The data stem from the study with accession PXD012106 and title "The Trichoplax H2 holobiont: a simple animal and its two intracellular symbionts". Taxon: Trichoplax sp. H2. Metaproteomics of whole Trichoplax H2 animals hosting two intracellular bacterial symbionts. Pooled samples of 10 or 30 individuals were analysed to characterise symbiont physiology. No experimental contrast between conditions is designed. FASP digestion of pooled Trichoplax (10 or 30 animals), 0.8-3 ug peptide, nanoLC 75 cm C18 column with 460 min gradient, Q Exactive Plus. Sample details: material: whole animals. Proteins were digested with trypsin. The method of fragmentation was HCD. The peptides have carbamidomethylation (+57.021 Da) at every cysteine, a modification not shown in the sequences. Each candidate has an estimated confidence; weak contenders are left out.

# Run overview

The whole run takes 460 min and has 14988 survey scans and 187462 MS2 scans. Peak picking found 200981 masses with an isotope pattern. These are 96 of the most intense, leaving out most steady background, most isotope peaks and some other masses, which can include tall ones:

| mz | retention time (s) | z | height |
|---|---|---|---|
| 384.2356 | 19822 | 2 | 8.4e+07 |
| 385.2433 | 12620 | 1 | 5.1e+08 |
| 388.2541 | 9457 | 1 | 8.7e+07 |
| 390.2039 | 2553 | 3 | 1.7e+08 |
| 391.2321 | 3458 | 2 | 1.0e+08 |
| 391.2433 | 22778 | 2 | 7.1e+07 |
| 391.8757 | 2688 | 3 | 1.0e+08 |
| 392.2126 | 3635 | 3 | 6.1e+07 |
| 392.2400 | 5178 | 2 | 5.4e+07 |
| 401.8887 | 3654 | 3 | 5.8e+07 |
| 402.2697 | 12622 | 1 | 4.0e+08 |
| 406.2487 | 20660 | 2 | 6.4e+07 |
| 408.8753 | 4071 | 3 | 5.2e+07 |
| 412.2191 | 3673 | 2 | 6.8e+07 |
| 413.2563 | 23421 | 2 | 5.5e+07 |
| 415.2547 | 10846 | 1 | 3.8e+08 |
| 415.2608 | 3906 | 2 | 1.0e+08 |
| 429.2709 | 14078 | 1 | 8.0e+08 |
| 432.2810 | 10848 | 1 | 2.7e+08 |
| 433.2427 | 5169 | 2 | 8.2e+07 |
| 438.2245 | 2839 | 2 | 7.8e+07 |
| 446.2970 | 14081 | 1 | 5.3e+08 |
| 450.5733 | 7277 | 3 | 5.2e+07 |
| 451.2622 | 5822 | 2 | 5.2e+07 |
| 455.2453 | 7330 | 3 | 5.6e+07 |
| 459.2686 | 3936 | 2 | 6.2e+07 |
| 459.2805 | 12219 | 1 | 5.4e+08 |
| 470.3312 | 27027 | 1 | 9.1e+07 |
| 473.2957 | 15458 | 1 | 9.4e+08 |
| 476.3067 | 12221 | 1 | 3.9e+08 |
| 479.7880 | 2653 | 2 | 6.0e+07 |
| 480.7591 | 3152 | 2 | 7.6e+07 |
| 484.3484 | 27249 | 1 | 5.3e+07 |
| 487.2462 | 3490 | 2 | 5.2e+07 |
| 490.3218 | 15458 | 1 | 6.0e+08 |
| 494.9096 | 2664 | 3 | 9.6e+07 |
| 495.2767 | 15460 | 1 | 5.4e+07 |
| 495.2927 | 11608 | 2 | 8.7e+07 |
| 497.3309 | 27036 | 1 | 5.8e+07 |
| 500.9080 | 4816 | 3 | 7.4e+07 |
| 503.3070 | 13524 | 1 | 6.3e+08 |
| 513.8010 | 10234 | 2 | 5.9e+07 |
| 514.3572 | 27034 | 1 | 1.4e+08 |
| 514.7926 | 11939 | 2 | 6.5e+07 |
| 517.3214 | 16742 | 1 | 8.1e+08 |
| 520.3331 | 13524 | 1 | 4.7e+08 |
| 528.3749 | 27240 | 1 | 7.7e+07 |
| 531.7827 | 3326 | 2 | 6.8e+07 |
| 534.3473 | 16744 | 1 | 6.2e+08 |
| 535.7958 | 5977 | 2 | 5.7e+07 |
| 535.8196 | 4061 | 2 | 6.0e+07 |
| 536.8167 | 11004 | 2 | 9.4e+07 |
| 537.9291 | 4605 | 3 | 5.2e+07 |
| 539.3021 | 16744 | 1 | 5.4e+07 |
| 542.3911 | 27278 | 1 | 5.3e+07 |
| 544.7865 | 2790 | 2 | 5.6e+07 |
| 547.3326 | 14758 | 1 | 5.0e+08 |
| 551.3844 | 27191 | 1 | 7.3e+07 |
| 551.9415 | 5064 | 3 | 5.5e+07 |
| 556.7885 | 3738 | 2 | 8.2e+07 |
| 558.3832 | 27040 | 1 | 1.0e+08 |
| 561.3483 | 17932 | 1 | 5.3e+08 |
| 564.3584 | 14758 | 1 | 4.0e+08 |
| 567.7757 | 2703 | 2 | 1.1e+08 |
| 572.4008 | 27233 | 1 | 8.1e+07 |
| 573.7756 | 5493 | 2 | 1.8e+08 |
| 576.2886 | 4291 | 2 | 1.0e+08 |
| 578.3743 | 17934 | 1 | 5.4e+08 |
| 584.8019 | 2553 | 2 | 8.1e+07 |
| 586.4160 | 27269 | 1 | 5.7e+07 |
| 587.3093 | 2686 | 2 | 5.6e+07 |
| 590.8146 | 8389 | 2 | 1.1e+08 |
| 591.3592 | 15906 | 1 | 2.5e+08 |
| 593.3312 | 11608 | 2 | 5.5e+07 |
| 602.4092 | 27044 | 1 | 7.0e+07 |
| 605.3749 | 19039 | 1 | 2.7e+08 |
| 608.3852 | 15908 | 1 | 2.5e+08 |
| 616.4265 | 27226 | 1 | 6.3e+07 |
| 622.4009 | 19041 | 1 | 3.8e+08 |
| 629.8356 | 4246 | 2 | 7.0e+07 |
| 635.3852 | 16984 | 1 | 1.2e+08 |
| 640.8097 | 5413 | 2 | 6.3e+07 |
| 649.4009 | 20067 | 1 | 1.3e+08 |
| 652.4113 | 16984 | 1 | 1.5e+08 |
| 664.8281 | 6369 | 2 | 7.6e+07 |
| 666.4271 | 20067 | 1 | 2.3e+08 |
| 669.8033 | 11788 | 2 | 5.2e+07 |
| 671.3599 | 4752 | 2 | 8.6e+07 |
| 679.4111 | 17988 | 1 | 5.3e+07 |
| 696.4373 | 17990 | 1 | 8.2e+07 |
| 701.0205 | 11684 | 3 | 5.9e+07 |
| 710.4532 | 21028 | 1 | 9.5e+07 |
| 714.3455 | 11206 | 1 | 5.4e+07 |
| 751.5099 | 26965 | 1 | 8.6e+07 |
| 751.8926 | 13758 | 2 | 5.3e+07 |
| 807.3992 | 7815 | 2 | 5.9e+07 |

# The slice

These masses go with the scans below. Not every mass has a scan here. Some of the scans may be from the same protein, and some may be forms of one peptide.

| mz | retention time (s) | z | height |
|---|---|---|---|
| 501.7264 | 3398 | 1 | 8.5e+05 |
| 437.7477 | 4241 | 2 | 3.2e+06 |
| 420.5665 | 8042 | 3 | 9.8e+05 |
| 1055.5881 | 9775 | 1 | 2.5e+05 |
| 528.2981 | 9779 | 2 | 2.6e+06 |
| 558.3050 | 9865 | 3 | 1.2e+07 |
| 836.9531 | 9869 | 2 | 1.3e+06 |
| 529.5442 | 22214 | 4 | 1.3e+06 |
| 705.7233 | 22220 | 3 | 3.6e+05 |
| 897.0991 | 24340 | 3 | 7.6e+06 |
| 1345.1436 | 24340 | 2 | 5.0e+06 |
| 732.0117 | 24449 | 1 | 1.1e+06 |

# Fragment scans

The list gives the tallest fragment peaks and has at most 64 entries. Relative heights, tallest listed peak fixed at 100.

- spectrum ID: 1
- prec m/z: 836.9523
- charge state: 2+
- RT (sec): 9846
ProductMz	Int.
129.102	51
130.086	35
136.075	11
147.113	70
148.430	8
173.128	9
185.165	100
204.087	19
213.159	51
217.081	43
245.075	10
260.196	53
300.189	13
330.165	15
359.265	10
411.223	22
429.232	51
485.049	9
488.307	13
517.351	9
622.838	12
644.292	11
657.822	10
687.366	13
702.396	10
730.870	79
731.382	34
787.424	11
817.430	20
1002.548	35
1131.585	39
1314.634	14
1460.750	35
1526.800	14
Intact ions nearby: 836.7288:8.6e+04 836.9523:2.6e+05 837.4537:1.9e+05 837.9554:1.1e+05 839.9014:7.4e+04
Sequence: VISELEGKDVDEVIK
Estimated confidence: almost certain
Source protein: Large ribosomal subunit protein P2 (TRIADDRAFT_37976, B3S1V3, Trichoplax adhaerens)
Labelled peaks: 147.113: y1, 260.196: y2, 359.265: y3, 488.307: y4, 702.396: y6, 817.430: y7, 1002.548: y9, 1131.585: y10, 622.838: y11^2+, 687.366: y12^2+, 1460.750: y13, 730.870: y13^2+, 787.424: y14^2+, 213.159: b2, 300.189: b3, 429.232: b4, 1314.634: b12, 657.822: b12^2+, 1526.800: b14, 129.102: y1-H2O, 130.086: y1-NH3, 411.223: b4-H2O, 185.165: a2, 217.081: int(SE), 245.075: int(DE), 330.165: int(ISE)

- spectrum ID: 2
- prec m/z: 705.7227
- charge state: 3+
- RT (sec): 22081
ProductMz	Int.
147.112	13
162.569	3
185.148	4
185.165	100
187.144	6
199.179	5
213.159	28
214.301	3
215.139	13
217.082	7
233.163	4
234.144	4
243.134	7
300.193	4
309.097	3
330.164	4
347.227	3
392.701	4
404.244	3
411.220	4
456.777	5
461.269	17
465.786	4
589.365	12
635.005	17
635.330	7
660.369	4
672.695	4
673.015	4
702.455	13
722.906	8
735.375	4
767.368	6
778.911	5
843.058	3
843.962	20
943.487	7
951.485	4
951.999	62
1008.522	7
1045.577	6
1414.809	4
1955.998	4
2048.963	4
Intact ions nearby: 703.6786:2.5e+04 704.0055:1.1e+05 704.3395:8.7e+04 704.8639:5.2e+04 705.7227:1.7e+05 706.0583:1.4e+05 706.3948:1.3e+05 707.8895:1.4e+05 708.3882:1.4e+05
Against scan 1, this peptide measures about 442.26 Da heavier. Shared peaks include that scan's b2, b3 and y1. Moved by the same mass, divided by the ion's charge: scan 1's y2 to 702.455 (y7 here), y11^2+ to 843.962 (y16^2+ here), y13^2+ to 951.999 (y18^2+ here).
Sequence: VISELEGKDVDEVIKGGLSK
Estimated confidence: almost certain
Source protein: Large ribosomal subunit protein P2 (TRIADDRAFT_37976, B3S1V3, Trichoplax adhaerens)
Labelled peaks: 147.112: y1, 234.144: y2, 347.227: y3, 404.244: y4, 461.269: y5, 589.365: y6, 702.455: y7, 465.786: y9^2+, 1045.577: y10, 722.906: y14^2+, 843.962: y16^2+, 951.999: y18^2+, 635.005: y18^3+, 672.695: y19^3+, 213.159: b2, 300.193: b3, 456.777: y9-H2O^2+, 778.911: y15-NH3^2+, 943.487: y18-NH3^2+, 411.220: b4-H2O, 185.165: a2, 215.139: int(EL-CO), 217.082: int(SE), 243.134: int(EL), 330.164: int(ISE)

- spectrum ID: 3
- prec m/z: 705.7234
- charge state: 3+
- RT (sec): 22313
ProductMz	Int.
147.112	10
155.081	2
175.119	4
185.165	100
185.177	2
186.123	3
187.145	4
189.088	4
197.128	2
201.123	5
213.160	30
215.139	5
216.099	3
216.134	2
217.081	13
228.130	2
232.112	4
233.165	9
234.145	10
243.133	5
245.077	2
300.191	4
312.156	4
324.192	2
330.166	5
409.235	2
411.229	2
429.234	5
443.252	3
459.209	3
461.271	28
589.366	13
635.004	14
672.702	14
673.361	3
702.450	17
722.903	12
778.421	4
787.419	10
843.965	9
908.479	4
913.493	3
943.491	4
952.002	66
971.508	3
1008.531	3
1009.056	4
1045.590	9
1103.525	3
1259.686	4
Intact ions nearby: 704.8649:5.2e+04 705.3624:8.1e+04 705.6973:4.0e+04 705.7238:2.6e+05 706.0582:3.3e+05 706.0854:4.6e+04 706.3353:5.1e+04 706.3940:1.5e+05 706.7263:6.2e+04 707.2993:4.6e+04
The same precursor as scan 2, but 4 min later. Recurring here: scan 2's y6, y7, y10, y14^2+, y16^2+, y18^2+, y18^3+ and y19^3+.
Sequence: VISELEGKDVDEVIKGGLSK
Estimated confidence: almost certain
Source protein: Large ribosomal subunit protein P2 (TRIADDRAFT_37976, B3S1V3, Trichoplax adhaerens)
Labelled peaks: 147.112: y1, 234.145: y2, 461.271: y5, 589.366: y6, 702.450: y7, 1045.590: y10, 1259.686: y12, 722.903: y14^2+, 787.419: y15^2+, 843.965: y16^2+, 908.479: y17^2+, 952.002: y18^2+, 635.004: y18^3+, 672.702: y19^3+, 213.160: b2, 300.191: b3, 429.234: b4, 971.508: b9, 216.134: y2-H2O, 778.421: y15-H2O^2+, 943.491: y18-NH3^2+, 185.165: a2, 186.123: int(GK), 189.088: int(SE-CO), 201.123: int(IS), 215.139: int(EL-CO), 217.081: int(SE), 243.133: int(EL), 245.077: int(DE), 312.156: int(ISE-H2O), 330.166: int(ISE), 443.252: int(ISEL), 459.209: int(SELE)

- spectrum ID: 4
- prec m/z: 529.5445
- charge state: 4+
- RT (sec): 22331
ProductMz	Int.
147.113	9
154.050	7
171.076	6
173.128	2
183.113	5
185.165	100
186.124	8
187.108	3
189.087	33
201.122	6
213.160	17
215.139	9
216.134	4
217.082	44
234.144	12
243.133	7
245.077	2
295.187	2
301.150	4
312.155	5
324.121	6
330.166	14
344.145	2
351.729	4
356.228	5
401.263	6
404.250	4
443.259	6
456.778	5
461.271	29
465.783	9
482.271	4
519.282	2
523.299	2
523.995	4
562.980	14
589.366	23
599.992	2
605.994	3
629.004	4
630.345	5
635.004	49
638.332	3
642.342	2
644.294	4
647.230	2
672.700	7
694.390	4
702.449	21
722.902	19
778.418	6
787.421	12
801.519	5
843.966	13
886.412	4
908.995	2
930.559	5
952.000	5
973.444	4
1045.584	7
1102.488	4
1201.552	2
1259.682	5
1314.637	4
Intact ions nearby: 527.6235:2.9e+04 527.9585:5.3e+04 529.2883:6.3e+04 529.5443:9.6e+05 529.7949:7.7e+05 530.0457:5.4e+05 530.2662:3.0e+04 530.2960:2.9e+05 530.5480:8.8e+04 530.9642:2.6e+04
The same neutral mass as scan 3, in a different charge state and at about the same time. Recurring here: scan 3's y10, y12, y14^2+, y15^2+, y16^2+, y18^2+, y18^3+ and y19^3+.
Sequence: VISELEGKDVDEVIKGGLSK
Estimated confidence: almost certain
Source protein: Large ribosomal subunit protein P2 (TRIADDRAFT_37976, B3S1V3, Trichoplax adhaerens)
Labelled peaks: 147.113: y1, 234.144: y2, 404.250: y4, 461.271: y5, 589.366: y6, 295.187: y6^2+, 702.449: y7, 351.729: y7^2+, 801.519: y8, 401.263: y8^2+, 930.559: y9, 465.783: y9^2+, 1045.584: y10, 523.299: y10^2+, 1259.682: y12, 630.345: y12^2+, 694.390: y13^2+, 722.902: y14^2+, 482.271: y14^3+, 787.421: y15^2+, 843.966: y16^2+, 562.980: y16^3+, 605.994: y17^3+, 952.000: y18^2+, 635.004: y18^3+, 672.700: y19^3+, 213.160: b2, 1314.637: b12, 216.134: y2-H2O, 443.259: y5-H2O, 456.778: y9-H2O^2+, 778.418: y15-H2O^2+, 185.165: a2, 173.128: int(IS-CO), 183.113: int(IS-H2O), 186.124: int(GK), 189.087: int(SE-CO), 201.122: int(IS), 215.139: int(EL-CO), 217.082: int(SE), 243.133: int(EL), 245.077: int(DE), 301.150: int(GKD), 312.155: int(ISE-H2O), 330.166: int(ISE), 344.145: int(VDE), 356.228: int(IKGG)

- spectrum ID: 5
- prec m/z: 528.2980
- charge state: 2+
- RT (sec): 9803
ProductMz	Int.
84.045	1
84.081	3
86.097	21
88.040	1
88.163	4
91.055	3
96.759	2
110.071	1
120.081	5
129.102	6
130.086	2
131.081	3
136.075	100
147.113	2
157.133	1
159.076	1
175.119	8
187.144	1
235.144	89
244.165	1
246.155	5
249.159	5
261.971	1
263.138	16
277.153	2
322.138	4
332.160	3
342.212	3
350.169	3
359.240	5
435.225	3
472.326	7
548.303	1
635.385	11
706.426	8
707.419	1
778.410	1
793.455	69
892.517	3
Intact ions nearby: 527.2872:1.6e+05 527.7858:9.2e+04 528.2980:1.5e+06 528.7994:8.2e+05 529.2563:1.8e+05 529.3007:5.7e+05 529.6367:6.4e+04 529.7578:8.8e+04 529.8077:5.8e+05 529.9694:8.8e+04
Sequence: YVSAYLLAR
Estimated confidence: almost certain
Source protein: Large ribosomal subunit protein P2 (TRIADDRAFT_37976, B3S1V3, Trichoplax adhaerens)
Labelled peaks: 175.119: y1, 246.155: y2, 359.240: y3, 472.326: y4, 635.385: y5, 706.426: y6, 793.455: y7, 892.517: y8, 263.138: b2, 350.169: b3, 342.212: y3-NH3, 332.160: b3-H2O, 235.144: a2, 131.081: int(SA-CO), 159.076: int(SA), 249.159: int(YL-CO), 277.153: int(YL), 322.138: int(SAY), 435.225: int(SAYL), 86.097: imm L/I, 136.075: imm Y

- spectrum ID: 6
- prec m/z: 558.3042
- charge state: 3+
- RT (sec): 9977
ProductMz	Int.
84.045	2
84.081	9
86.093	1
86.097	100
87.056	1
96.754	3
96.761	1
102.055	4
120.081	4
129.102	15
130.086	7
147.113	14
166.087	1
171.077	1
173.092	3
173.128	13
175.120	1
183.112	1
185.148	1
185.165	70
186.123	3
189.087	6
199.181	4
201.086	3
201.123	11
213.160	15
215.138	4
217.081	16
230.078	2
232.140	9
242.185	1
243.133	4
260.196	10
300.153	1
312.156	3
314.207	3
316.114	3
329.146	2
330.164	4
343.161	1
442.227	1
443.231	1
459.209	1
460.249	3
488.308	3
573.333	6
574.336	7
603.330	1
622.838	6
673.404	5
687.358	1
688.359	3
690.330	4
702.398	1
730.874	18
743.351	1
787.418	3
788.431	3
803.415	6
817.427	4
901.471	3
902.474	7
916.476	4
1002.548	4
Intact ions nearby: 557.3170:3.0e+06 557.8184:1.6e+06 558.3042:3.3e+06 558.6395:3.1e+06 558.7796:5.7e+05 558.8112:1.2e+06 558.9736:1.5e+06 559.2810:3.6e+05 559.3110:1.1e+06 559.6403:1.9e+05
Same neutral mass as scan 1, at another charge, but 2 min later. The peaks in common include that scan's y4, y6, y7, y9, y11^2+, y12^2+, y13^2+ and y14^2+.
Sequence: VISELEGKDVDEVIK
Estimated confidence: almost certain
Source protein: Large ribosomal subunit protein P2 (TRIADDRAFT_37976, B3S1V3, Trichoplax adhaerens)
Labelled peaks: 147.113: y1, 260.196: y2, 488.308: y4, 603.330: y5, 702.398: y6, 817.427: y7, 1002.548: y9, 622.838: y11^2+, 687.358: y12^2+, 730.874: y13^2+, 787.418: y14^2+, 213.160: b2, 129.102: y1-H2O, 130.086: y1-NH3, 242.185: y2-H2O, 185.165: a2, 173.128: int(IS-CO), 183.112: int(IS-H2O), 186.123: int(GK), 189.087: int(SE-CO), 201.123: int(IS), 215.138: int(EL-CO), 217.081: int(SE), 243.133: int(EL), 300.153: int(LEG), 312.156: int(ISE-H2O), 330.164: int(ISE), 459.209: int(SELE), 84.045: imm E-H2O, 84.081: imm K-NH3, 86.097: imm L/I, 102.055: imm E
Looks chimeric with: VLNDVILDGR (2+), giving 175.120: y1, 232.140: y2, 442.227: b4, 460.249: y4, 573.333: y5, 901.471: y8

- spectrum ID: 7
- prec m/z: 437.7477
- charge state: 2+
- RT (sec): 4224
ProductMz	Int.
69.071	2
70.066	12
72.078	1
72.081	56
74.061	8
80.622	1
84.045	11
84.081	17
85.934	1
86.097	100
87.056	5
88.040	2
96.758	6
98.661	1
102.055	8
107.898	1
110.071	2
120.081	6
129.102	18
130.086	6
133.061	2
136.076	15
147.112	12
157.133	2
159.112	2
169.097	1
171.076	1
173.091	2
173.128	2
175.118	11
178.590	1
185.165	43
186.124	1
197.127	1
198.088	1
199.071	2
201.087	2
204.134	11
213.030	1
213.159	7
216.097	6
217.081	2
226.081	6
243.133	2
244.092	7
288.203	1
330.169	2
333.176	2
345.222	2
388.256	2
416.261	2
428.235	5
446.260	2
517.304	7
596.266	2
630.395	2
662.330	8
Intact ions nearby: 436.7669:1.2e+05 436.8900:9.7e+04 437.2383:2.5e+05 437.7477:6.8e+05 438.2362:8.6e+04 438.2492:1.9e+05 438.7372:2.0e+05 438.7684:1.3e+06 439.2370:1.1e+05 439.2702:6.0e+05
Compared with scan 1, the neutral mass is about 798.41 Da lighter. Recurring here: scan 1's b2 and y1. Moved by the same mass: that scan's y9 to 204.134 (y2 here), y10 to 333.176 (y3 here), y13 to 662.330 (y6 here).
Sequence: VISELEGK
Estimated confidence: almost certain
Source protein: Large ribosomal subunit protein P2 (TRIADDRAFT_37976, B3S1V3, Trichoplax adhaerens)
Labelled peaks: 147.112: y1, 204.134: y2, 333.176: y3, 446.260: y4, 662.330: y6, 213.159: b2, 129.102: y1-H2O, 130.086: y1-NH3, 186.124: y2-H2O, 185.165: a2, 199.071: int(SE-H2O), 217.081: int(SE), 243.133: int(EL), 72.081: imm V, 84.045: imm E-H2O, 84.081: imm K-NH3, 86.097: imm L/I, 102.055: imm E

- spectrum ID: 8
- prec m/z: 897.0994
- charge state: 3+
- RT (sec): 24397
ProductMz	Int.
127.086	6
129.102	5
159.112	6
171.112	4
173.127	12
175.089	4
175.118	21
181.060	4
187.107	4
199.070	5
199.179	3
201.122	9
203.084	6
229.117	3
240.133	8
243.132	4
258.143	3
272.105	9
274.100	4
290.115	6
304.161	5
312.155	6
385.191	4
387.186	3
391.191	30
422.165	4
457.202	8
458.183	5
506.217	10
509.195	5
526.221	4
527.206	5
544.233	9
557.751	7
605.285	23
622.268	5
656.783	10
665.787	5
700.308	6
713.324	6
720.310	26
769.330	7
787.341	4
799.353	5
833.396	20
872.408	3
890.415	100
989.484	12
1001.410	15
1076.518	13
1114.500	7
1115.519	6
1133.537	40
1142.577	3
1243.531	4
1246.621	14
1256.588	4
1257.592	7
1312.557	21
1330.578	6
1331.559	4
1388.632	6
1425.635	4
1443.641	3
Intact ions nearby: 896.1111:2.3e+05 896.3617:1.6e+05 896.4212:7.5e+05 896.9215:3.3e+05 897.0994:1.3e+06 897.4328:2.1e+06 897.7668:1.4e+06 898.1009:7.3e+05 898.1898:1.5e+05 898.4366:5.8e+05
Sequence: LGGNDSPSASDIESILGSVGIDVDSER
Estimated confidence: almost certain
Source protein: Large ribosomal subunit protein P2 (TRIADDRAFT_37976, B3S1V3, Trichoplax adhaerens)
Labelled peaks: 175.118: y1, 304.161: y2, 391.191: y3, 506.217: y4, 605.285: y5, 720.310: y6, 833.396: y7, 890.415: y8, 989.484: y9, 1076.518: y10, 1133.537: y11, 1246.621: y12, 171.112: b2, 457.202: b5, 544.233: b6, 799.353: b9, 1001.410: b11, 1114.500: b12, 1243.531: b13, 1330.578: b14, 1443.641: b15, 872.408: y8-H2O, 1115.519: y11-H2O, 526.221: b6-H2O, 527.206: b6-NH3, 1312.557: b14-H2O, 1425.635: b15-H2O, 159.112: int(SV-CO), 173.127: int(SI-CO), 187.107: int(SV), 201.122: int(SI), 229.117: int(DI), 240.133: int(LGS-H2O), 243.132: int(IE), 258.143: int(LGS), 274.100: int(ASD), 387.186: int(ASDI), 458.183: int(PSASD)

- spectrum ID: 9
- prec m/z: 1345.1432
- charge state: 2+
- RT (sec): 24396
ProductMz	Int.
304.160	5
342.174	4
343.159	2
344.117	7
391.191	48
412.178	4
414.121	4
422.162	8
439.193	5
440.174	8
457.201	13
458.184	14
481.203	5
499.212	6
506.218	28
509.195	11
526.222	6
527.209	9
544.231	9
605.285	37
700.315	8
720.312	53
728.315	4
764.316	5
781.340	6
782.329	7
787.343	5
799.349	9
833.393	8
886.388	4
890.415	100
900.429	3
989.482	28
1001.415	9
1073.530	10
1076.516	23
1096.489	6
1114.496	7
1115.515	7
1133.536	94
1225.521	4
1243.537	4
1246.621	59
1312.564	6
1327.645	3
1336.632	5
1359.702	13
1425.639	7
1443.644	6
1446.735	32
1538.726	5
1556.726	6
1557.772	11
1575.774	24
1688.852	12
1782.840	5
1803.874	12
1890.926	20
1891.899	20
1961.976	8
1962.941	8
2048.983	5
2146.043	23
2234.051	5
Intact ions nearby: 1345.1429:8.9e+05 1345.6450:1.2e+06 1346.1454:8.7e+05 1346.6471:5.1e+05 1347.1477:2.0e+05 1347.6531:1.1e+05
Same neutral mass as scan 8, in a different charge state and at about the same time. Recurring here: that scan's y5, y6, y7, y8, y9, y10, y11 and y12.
Sequence: LGGNDSPSASDIESILGSVGIDVDSER
Estimated confidence: almost certain
Source protein: Large ribosomal subunit protein P2 (TRIADDRAFT_37976, B3S1V3, Trichoplax adhaerens)
Labelled peaks: 304.160: y2, 391.191: y3, 506.218: y4, 605.285: y5, 720.312: y6, 833.393: y7, 890.415: y8, 989.482: y9, 1076.516: y10, 1133.536: y11, 1246.621: y12, 1359.702: y13, 1446.735: y14, 1575.774: y15, 1688.852: y16, 1803.874: y17, 1890.926: y18, 2048.983: y20, 2146.043: y21, 1073.530: y21^2+, 342.174: b4, 457.201: b5, 544.231: b6, 728.315: b8, 799.349: b9, 886.388: b10, 1001.415: b11, 1114.496: b12, 1243.537: b13, 1443.644: b15, 1556.726: b16, 1115.515: y11-H2O, 1557.772: y15-H2O, 439.193: b5-H2O, 440.174: b5-NH3, 526.222: b6-H2O, 527.209: b6-NH3, 781.340: b9-H2O, 782.329: b9-NH3, 1096.489: b12-H2O, 1225.521: b13-H2O, 1312.564: b14-H2O, 1425.639: b15-H2O, 1538.726: b16-H2O, 1782.840: b19-NH3, 1336.632: precursor-NH3^2+, 343.159: int(SPSA), 344.117: int(GGND), 458.184: int(PSASD)

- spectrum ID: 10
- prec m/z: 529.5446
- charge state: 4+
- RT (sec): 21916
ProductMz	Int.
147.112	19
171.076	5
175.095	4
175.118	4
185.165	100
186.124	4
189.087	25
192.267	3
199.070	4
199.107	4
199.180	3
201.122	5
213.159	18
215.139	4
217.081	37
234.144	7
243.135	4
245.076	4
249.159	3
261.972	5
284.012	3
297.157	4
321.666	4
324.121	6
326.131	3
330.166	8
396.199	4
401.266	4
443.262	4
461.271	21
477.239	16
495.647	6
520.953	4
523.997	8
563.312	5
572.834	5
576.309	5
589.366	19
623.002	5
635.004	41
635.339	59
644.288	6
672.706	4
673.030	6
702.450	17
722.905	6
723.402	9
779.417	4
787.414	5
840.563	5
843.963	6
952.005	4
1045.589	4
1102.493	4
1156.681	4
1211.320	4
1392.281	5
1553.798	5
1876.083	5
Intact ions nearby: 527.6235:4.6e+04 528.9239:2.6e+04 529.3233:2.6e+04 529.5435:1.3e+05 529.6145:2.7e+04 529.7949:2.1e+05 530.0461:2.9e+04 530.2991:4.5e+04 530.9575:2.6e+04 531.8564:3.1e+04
The same precursor as scan 4, but 7 min earlier. Shared peaks include scan 4's y8^2+, y10, y14^2+, y15^2+, y16^2+, y18^2+, y18^3+ and y19^3+.
Sequence: VISELEGKDVDEVIKGGLSK
Estimated confidence: almost certain
Source protein: Large ribosomal subunit protein P2 (TRIADDRAFT_37976, B3S1V3, Trichoplax adhaerens)
Labelled peaks: 147.112: y1, 234.144: y2, 461.271: y5, 589.366: y6, 702.450: y7, 401.266: y8^2+, 1045.589: y10, 572.834: y11^2+, 722.905: y14^2+, 787.414: y15^2+, 843.963: y16^2+, 952.005: y18^2+, 635.004: y18^3+, 672.706: y19^3+, 213.159: b2, 443.262: y5-H2O, 185.165: a2, 186.124: int(GK), 189.087: int(SE-CO), 199.070: int(SE-H2O), 201.122: int(IS), 215.139: int(EL-CO), 217.081: int(SE), 243.135: int(EL), 245.076: int(DE), 330.166: int(ISE), 635.339: y18^3+ 13C, 723.402: y14^2+ 13C

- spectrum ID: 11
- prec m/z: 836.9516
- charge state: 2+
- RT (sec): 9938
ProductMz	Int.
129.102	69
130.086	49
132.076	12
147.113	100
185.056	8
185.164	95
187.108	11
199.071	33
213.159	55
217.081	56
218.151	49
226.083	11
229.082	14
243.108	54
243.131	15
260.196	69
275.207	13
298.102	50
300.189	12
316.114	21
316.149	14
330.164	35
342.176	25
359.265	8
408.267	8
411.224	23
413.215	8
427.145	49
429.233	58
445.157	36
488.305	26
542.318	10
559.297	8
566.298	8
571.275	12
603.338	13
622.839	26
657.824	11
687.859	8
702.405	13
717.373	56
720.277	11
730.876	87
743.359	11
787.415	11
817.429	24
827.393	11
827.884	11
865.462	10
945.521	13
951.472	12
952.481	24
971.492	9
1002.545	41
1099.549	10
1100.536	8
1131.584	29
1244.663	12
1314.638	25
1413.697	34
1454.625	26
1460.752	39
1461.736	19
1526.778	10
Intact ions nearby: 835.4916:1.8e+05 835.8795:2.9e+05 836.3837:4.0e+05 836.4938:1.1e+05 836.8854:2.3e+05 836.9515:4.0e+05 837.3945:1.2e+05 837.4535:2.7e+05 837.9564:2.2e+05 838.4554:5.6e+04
Same precursor as scan 1, but 2 min later. Shared peaks include scan 1's y6, y7, y9, y10, y11^2+, y13, y13^2+ and y14^2+.
Sequence: VISELEGKDVDEVIK
Estimated confidence: almost certain
Source protein: Large ribosomal subunit protein P2 (TRIADDRAFT_37976, B3S1V3, Trichoplax adhaerens)
Labelled peaks: 147.113: y1, 260.196: y2, 359.265: y3, 488.305: y4, 603.338: y5, 702.405: y6, 817.429: y7, 945.521: y8, 1002.545: y9, 1131.584: y10, 566.298: y10^2+, 1244.663: y11, 622.839: y11^2+, 1460.752: y13, 730.876: y13^2+, 787.415: y14^2+, 213.159: b2, 300.189: b3, 429.233: b4, 542.318: b5, 971.492: b9, 1314.638: b12, 657.824: b12^2+, 1413.697: b13, 1526.778: b14, 129.102: y1-H2O, 130.086: y1-NH3, 411.224: b4-H2O, 185.164: a2, 199.071: int(SE-H2O), 217.081: int(SE), 243.131: int(EL), 330.164: int(ISE)

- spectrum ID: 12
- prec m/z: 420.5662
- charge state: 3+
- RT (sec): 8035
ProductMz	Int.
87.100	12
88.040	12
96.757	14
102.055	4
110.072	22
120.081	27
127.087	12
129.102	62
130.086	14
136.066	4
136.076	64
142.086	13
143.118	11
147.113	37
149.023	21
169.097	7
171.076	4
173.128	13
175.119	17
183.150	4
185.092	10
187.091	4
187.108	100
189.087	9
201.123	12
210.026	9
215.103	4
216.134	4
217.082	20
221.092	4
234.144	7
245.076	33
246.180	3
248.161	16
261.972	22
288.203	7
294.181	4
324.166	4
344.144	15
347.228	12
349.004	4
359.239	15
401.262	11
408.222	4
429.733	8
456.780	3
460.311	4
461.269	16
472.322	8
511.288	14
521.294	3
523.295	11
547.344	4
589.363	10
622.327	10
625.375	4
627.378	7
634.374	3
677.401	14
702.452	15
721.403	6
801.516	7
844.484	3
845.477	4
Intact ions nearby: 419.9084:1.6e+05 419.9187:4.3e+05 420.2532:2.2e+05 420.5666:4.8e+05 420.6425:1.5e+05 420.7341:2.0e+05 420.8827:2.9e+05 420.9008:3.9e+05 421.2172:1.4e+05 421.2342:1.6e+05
Compared with scan 2, the neutral mass is about 855.47 Da lighter. The peaks in common include scan 2's y1, y2, y3, y5, y6 and y7.
Sequence: DVDEVIKGGLSK
Estimated confidence: almost certain
Source protein: Large ribosomal subunit protein P2 (TRIADDRAFT_37976, B3S1V3, Trichoplax adhaerens)
Labelled peaks: 147.113: y1, 234.144: y2, 347.228: y3, 461.269: y5, 589.363: y6, 702.452: y7, 801.516: y8, 401.262: y8^2+, 523.295: y10^2+, 215.103: b2, 129.102: y1-H2O, 130.086: y1-NH3, 216.134: y2-H2O, 456.780: y9-H2O^2+, 88.040: a1, 187.108: a2, 344.144: int(VDE), 102.055: imm E

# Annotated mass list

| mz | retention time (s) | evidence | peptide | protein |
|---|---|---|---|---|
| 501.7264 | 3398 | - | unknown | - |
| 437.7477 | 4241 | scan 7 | VISELEGK | Large ribosomal subunit protein P2 (B3S1V3) |
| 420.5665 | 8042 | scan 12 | DVDEVIKGGLSK | Large ribosomal subunit protein P2 (B3S1V3) |
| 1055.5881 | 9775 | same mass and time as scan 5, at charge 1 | YVSAYLLAR | Large ribosomal subunit protein P2 (B3S1V3) |
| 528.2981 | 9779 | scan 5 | YVSAYLLAR | Large ribosomal subunit protein P2 (B3S1V3) |
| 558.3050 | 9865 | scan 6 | VISELEGKDVDEVIK | Large ribosomal subunit protein P2 (B3S1V3) |
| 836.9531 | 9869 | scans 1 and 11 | VISELEGKDVDEVIK | Large ribosomal subunit protein P2 (B3S1V3) |
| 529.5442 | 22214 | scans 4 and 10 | VISELEGKDVDEVIKGGLSK | Large ribosomal subunit protein P2 (B3S1V3) |
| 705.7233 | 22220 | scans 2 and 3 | VISELEGKDVDEVIKGGLSK | Large ribosomal subunit protein P2 (B3S1V3) |
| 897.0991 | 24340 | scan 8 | LGGNDSPSASDIESILGSVGIDVDSER | Large ribosomal subunit protein P2 (B3S1V3) |
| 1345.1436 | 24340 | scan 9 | LGGNDSPSASDIESILGSVGIDVDSER | Large ribosomal subunit protein P2 (B3S1V3) |
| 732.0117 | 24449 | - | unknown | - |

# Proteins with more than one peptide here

- Scans 1, 2, 3, 4, 5, 6, 7, 8, 9, 10, 11 and 12: 6 peptides of Large ribosomal subunit protein P2 (TRIADDRAFT_37976, B3S1V3, Trichoplax adhaerens). These scans cover residues 3-38 and 42-61 of its 112 residues.